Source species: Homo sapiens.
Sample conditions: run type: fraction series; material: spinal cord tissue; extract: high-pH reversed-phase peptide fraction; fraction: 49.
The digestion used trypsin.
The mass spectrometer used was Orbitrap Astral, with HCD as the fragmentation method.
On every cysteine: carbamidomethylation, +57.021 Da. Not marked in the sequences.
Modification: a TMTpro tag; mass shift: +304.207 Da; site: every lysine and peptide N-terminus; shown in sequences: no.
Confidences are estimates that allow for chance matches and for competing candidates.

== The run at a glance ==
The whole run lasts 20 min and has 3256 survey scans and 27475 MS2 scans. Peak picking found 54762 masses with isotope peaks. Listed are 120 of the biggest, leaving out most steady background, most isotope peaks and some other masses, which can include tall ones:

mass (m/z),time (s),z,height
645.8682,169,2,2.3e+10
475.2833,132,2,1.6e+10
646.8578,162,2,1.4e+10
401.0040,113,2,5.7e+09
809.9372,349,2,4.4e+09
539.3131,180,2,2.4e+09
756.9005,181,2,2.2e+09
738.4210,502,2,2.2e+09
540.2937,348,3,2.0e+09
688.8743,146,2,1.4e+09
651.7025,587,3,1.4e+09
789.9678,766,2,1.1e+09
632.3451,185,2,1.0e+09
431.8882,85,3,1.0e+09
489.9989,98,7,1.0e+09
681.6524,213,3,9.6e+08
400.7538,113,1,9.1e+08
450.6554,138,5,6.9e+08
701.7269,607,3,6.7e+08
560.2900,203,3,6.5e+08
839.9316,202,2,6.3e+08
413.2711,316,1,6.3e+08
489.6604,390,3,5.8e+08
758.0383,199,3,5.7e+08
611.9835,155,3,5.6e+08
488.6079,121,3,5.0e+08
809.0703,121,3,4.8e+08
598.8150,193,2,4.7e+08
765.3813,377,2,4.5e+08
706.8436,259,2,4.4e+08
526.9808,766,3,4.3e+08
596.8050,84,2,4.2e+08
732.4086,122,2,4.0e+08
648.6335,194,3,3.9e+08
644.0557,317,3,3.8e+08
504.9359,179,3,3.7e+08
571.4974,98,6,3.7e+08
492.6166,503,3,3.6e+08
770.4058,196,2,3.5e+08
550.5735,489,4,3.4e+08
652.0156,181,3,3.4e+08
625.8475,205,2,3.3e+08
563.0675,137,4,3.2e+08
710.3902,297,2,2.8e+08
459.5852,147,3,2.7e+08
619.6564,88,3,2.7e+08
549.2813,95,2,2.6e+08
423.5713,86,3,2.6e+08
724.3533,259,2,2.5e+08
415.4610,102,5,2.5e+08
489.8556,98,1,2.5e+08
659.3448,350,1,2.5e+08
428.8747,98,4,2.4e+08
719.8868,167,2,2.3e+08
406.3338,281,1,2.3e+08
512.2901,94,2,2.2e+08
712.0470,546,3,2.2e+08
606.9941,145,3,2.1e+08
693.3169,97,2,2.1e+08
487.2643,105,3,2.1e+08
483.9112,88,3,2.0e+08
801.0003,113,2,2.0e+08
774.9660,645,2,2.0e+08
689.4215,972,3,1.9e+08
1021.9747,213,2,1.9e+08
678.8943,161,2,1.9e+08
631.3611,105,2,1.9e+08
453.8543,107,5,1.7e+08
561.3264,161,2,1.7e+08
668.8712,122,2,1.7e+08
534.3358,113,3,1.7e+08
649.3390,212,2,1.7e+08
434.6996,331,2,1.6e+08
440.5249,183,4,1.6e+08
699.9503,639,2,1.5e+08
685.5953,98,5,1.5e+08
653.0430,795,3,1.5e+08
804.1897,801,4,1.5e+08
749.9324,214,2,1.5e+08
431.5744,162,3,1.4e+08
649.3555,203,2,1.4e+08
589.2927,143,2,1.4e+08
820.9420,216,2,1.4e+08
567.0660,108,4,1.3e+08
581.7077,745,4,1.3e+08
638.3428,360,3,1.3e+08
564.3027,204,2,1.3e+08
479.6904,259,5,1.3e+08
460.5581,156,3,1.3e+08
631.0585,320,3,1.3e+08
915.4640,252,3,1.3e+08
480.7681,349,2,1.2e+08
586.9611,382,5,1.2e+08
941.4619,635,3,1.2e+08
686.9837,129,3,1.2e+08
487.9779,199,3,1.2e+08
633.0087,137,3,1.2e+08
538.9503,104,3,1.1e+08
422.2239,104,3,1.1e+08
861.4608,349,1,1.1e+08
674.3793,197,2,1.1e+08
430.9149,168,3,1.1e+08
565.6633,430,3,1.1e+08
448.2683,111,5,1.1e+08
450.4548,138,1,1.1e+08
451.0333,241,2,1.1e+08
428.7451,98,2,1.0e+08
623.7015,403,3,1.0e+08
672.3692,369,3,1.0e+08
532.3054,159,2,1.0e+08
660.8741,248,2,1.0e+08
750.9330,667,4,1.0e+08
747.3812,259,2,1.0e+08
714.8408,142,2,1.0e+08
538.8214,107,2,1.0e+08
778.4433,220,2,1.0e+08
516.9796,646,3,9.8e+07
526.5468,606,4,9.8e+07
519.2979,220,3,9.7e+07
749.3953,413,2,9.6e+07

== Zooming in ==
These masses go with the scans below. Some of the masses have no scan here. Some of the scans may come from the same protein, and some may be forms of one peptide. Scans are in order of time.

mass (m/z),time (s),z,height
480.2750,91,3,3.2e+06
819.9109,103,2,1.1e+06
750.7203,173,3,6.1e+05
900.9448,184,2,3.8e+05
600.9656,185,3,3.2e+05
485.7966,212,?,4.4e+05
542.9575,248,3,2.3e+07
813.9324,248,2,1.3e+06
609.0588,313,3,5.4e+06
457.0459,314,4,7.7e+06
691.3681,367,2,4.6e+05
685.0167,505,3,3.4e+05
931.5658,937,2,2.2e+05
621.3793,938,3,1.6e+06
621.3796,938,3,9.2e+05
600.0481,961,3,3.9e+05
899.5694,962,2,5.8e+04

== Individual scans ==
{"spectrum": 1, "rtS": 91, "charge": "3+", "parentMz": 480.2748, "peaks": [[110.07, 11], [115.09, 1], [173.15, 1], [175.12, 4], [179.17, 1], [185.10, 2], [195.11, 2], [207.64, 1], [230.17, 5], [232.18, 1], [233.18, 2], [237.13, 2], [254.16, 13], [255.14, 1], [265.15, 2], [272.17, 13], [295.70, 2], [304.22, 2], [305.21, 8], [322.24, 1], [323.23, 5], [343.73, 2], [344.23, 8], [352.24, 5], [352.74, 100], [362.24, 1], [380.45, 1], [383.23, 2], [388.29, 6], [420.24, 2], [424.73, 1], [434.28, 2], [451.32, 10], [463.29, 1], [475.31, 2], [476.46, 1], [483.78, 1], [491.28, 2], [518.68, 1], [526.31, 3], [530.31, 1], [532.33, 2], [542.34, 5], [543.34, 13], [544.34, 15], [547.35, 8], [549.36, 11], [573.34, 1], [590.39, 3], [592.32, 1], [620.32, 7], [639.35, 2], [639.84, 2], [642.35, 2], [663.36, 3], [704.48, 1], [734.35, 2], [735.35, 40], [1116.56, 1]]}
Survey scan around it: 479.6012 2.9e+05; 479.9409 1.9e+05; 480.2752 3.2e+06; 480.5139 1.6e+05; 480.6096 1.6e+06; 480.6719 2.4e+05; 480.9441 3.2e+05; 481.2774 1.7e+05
Suggested sequence: GEEDPRK, 0.90
Ion assignments: 451.32 y1; 304.22 y2 2+; 704.48 y3; 352.74 y3 2+; 362.24 b1; 491.28 b2; 620.32 b3; 735.35 b4; 590.39 y2-NH3; 295.70 y2-NH3 2+; 344.23 y3-NH3 2+; 463.29 a2; 592.32 a3; 254.16 internal-PR; 305.21 intact tag

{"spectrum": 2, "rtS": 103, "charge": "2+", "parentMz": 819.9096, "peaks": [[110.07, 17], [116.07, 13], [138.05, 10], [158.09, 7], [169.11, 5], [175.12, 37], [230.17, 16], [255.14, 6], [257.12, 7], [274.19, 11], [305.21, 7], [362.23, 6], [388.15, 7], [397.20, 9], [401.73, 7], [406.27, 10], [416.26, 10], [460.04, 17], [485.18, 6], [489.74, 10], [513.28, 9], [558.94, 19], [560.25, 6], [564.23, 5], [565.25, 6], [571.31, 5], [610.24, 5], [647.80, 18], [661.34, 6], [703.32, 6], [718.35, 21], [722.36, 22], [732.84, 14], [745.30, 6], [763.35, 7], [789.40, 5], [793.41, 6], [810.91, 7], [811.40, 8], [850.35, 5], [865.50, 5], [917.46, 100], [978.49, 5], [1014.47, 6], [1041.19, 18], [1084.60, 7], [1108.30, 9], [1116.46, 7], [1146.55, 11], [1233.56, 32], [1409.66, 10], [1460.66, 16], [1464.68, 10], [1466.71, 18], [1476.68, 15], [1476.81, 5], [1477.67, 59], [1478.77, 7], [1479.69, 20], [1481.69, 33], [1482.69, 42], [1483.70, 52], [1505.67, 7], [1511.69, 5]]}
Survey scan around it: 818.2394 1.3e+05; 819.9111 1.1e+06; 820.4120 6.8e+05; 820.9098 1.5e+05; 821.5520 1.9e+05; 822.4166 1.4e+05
Suggested sequence: TSGGDAQGMNAAVR, 0.99
Ion assignments: 175.12 y1; 274.19 y2; 416.26 y4; 661.34 y6; 718.35 y7; 917.46 y9; 1146.55 y12; 1233.56 y13; 406.27 b1; 722.36 b5; 793.41 b6; 978.49 b8; 1464.68 b13; 158.09 y1-NH3; 513.28 y5-NH3; 1014.47 y10-H2O; 565.25 y12-NH3 2+; 810.91 parent-H2O 2+; 811.40 parent-NH3 2+; 257.12 internal-AQG; 305.21 intact tag

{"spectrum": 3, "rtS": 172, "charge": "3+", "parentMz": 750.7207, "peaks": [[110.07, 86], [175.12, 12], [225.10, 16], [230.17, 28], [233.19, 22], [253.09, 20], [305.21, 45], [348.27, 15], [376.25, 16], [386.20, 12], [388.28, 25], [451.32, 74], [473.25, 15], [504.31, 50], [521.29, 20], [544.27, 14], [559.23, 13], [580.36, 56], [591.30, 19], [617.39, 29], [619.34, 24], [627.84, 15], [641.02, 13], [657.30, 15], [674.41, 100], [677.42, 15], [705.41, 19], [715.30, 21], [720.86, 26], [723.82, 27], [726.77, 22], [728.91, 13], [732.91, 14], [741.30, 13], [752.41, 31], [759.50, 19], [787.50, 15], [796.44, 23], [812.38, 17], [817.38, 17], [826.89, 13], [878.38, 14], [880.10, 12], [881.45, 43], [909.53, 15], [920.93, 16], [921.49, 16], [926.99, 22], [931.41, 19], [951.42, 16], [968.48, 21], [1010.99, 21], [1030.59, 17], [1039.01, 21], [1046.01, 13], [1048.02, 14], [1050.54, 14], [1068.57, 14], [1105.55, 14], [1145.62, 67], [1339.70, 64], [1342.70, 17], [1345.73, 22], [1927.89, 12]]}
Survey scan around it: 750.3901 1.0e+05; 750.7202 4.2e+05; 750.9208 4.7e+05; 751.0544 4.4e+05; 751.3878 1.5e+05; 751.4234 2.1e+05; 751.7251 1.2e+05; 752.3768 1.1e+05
Suggested sequence: AQLGINEDHSEGDEK, 0.99
Ion assignments: 451.32 y1; 580.36 y2; 752.41 y4; 881.45 y5; 968.48 y6; 1105.55 y7; 817.38 y12 2+; 376.25 b1; 504.31 b2; 617.39 b3; 674.41 b4; 787.50 b5; 1030.59 b7; 1145.62 b8; 544.27 y7-H2O 2+; 723.82 y10-NH3 2+; 826.89 b13-H2O 2+; 759.50 a5; 225.10 internal-HS; 253.09 internal-DH; 110.07 imm(H); 305.21 intact tag

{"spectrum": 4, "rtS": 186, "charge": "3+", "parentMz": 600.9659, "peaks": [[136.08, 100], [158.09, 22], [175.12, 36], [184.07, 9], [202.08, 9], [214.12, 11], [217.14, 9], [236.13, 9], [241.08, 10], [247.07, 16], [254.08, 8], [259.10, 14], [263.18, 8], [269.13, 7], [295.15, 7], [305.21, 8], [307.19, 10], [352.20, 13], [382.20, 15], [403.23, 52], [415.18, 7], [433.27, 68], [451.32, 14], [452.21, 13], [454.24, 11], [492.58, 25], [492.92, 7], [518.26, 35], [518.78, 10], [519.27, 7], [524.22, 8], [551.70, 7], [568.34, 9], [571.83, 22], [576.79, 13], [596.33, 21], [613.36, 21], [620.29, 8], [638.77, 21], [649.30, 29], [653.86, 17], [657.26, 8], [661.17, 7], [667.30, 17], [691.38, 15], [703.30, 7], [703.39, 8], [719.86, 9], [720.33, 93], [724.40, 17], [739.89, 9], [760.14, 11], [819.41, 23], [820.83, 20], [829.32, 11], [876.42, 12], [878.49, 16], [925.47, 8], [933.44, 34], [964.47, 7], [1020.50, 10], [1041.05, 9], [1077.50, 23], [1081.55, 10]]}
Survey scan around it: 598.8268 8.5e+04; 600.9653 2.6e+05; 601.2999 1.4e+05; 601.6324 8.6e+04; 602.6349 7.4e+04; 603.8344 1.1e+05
Suggested sequence: QYQGSGGVAMDVER, 0.99
Ion assignments: 175.12 y1; 403.23 y3; 518.26 y4; 649.30 y5; 720.33 y6; 819.41 y7; 876.42 y8; 933.44 y9; 1077.50 y11; 433.27 b1; 596.33 b2; 724.40 b3; 925.47 b6; 1081.55 b8; 158.09 y1-NH3; 703.30 y6-NH3; 964.47 b7-H2O; 568.34 a2; 184.07 internal-GSG-H2O; 202.08 internal-GSG; 214.12 internal-GGV; 247.07 internal-MD; 259.10 internal-GSGG; 136.08 imm(Y); 305.21 intact tag

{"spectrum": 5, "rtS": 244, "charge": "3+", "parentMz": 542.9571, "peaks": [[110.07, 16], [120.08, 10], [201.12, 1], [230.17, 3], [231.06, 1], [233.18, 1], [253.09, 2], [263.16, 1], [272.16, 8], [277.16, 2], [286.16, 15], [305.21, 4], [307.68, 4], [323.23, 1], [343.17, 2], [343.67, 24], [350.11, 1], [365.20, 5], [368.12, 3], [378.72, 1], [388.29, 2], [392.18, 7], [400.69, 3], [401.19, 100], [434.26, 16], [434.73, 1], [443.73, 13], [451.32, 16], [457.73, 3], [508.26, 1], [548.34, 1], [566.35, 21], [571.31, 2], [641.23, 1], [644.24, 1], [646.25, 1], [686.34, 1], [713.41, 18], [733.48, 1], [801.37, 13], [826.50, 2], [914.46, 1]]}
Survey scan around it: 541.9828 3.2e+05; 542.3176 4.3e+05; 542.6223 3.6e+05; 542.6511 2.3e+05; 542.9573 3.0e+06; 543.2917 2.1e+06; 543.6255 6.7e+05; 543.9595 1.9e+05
Suggested sequence: EHDDIFDK, 0.99
Ion assignments: 451.32 y1; 566.35 y2; 713.41 y3; 826.50 y4; 434.26 b1; 571.31 b2; 286.16 b2 2+; 686.34 b3; 343.67 b3 2+; 801.37 b4; 401.19 b4 2+; 914.46 b5; 457.73 b5 2+; 548.34 y2-H2O; 277.16 b2-H2O 2+; 392.18 b4-H2O 2+; 231.06 internal-DD; 253.09 internal-HD; 368.12 internal-HDD; 110.07 imm(H); 120.08 imm(F); 305.21 intact tag

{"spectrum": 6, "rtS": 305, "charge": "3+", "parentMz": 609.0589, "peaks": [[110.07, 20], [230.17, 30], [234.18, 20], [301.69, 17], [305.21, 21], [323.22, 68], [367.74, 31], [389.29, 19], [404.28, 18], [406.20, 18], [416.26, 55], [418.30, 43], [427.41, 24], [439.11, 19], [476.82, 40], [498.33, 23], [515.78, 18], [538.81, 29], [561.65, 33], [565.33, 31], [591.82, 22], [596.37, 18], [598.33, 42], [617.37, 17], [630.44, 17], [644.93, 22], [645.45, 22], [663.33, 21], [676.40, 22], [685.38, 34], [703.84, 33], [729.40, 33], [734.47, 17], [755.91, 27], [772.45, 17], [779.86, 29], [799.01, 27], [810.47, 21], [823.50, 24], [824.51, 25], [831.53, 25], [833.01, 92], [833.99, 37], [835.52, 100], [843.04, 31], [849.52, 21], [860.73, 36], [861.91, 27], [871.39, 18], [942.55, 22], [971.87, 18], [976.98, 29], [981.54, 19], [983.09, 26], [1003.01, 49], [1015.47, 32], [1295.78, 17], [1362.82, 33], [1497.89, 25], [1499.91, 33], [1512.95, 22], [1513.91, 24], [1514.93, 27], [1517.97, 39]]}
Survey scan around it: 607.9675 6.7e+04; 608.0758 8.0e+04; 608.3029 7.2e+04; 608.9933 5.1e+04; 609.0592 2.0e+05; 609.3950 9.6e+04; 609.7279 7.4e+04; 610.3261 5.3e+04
Suggested sequence: LLAHVRPPVSK, 0.85
Ion assignments: 734.47 y4; 367.74 y4 2+; 831.53 y5; 416.26 y5 2+; 418.30 b1; 110.07 imm(H); 305.21 intact tag

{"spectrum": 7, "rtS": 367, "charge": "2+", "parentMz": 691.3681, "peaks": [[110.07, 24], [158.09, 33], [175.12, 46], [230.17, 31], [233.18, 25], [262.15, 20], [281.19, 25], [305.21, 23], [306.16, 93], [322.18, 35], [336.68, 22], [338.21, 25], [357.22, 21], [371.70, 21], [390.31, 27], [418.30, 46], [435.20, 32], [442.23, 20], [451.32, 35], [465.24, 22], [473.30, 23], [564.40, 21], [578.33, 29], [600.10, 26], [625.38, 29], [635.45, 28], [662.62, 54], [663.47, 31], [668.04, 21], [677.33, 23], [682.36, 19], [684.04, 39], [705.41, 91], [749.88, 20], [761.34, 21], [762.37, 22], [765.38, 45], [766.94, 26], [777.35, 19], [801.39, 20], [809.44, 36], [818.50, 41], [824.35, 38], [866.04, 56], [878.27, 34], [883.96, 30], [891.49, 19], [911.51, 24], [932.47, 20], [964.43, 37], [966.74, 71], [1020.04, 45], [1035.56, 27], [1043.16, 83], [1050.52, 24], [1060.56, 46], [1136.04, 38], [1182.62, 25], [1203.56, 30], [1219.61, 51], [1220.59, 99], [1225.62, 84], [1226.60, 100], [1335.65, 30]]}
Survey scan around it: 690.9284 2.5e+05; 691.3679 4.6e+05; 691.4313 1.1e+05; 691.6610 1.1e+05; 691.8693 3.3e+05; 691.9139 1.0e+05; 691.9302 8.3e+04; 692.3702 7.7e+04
Suggested sequence: ITGELEEMR, 0.99
Ion assignments: 175.12 y1; 306.16 y2; 435.20 y3; 677.33 y5; 964.43 y8; 418.30 b1; 705.41 b4; 818.50 b5; 158.09 y1-NH3; 390.31 a1; 682.36 parent-H2O 2+; 305.21 intact tag

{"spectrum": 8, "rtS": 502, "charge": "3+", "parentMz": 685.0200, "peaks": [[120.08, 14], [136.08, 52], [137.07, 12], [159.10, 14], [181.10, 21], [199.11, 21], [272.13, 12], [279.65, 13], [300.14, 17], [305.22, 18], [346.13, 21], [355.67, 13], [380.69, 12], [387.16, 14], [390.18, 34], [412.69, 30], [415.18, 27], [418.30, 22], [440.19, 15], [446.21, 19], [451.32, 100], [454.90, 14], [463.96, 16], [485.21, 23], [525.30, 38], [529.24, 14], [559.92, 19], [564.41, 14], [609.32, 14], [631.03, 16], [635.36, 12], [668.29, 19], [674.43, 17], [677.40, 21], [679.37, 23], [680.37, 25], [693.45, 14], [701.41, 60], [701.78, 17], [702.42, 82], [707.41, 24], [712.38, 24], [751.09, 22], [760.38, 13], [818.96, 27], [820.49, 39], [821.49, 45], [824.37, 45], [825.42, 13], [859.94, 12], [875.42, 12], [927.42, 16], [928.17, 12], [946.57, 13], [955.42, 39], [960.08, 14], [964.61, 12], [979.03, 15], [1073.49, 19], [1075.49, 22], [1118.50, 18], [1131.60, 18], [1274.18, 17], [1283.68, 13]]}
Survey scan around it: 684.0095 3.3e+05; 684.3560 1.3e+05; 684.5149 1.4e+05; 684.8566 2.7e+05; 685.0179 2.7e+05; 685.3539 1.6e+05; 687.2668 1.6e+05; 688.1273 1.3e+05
Suggested sequence: EM(+15.99)ENMYIEELK, 0.99
Ion assignments: 451.32 y1; 564.41 y2; 693.45 y3; 824.37 b4; 955.42 b5; 1118.50 b6; 927.42 a5; 136.08 imm(Y); 305.22 intact tag

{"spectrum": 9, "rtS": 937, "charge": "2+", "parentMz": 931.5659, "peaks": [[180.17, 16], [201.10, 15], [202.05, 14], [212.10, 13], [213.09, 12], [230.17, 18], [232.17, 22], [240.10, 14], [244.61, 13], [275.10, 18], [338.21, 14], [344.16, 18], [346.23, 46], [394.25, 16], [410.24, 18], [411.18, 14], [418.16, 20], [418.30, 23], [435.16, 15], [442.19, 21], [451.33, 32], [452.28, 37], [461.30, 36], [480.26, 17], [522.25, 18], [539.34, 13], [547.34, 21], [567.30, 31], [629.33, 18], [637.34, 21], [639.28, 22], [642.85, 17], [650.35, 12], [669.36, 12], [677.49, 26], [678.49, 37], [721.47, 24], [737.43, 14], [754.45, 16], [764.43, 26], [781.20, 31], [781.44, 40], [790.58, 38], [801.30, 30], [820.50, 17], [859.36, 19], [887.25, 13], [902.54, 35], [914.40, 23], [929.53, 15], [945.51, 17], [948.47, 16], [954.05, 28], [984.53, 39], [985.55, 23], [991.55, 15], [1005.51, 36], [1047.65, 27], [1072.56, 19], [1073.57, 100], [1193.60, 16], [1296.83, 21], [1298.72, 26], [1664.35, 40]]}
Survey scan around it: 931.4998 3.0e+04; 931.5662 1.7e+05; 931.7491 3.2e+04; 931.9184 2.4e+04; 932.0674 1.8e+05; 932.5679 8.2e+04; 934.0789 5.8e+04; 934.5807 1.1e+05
Suggested sequence: FDTIYQILLK, 0.99
Ion assignments: 677.49 y3; 452.28 b1; 567.30 b2; 781.44 b4; 1072.56 b6; 1298.72 b8; 650.35 b3-H2O

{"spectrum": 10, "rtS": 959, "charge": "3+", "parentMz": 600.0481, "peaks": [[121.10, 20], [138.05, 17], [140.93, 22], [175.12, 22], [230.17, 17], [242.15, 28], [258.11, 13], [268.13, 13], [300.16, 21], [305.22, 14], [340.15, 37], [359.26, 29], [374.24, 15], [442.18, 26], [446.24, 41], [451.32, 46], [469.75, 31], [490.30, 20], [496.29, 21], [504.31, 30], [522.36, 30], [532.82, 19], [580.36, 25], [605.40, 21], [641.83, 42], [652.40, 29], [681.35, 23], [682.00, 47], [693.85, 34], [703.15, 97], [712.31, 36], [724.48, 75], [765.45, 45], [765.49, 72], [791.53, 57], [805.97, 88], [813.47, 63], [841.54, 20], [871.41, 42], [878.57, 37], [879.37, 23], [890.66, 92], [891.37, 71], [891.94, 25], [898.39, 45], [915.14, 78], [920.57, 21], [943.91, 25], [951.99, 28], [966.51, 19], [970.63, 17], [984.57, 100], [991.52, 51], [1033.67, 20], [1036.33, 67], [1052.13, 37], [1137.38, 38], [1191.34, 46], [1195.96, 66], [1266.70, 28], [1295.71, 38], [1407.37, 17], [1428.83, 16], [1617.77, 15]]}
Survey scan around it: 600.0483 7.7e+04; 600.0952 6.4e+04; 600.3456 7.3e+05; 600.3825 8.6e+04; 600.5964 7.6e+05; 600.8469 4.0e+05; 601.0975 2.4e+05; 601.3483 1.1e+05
Suggested sequence: FVTILEGVLAK, 0.90
Ion assignments: 451.32 y1; 522.36 y2; 791.53 y5; 920.57 y6; 1033.67 y7; 652.40 b3; 765.49 b4; 878.57 b5; 305.22 intact tag

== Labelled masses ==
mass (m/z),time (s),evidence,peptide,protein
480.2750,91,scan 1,GEEDPRK,CADPS
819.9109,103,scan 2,TSGGDAQGMNAAVR,PFKM (or a close relative)
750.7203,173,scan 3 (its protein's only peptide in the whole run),AQLGINEDHSEGDEK,SPECC1L (rests on one peptide)
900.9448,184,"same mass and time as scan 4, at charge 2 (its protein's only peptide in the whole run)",QYQGSGGVAMDVER,TMEM222 (rests on one peptide)
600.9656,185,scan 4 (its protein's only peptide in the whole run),QYQGSGGVAMDVER,TMEM222 (rests on one peptide)
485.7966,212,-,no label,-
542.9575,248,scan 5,EHDDIFDK,OPA1
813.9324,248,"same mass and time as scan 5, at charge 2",EHDDIFDK,OPA1
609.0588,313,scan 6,LLAHVRPPVSK,PFKM
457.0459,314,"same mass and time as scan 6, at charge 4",LLAHVRPPVSK,PFKM
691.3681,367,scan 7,ITGELEEMR,SYNE3
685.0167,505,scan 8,EM(+15.99)ENMYIEELK,CADPS
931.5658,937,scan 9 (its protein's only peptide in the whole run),FDTIYQILLK,TRIM25 (rests on one peptide)
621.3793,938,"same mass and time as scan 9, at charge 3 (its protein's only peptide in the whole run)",FDTIYQILLK,TRIM25 (rests on one peptide)
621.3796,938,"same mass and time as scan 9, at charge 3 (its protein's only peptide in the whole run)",FDTIYQILLK,TRIM25 (rests on one peptide)
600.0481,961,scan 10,FVTILEGVLAK,CADPS
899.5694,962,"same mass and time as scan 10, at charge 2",FVTILEGVLAK,CADPS

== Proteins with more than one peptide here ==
- Scans 1, 8 and 10: 3 peptides of Calcium-dependent secretion activator 1 (CADPS, Q9ULU8). These scans cover residues 247-253, 334-344 and 1185-1195 of its 1353 residues.
- Scans 2 and 6: 2 peptides of ATP-dependent 6-phosphofructokinase, muscle type (PFKM, P08237). These scans cover residues 22-35 and 387-397 of its 780 residues. 1 of the peptides could also come from a close relative.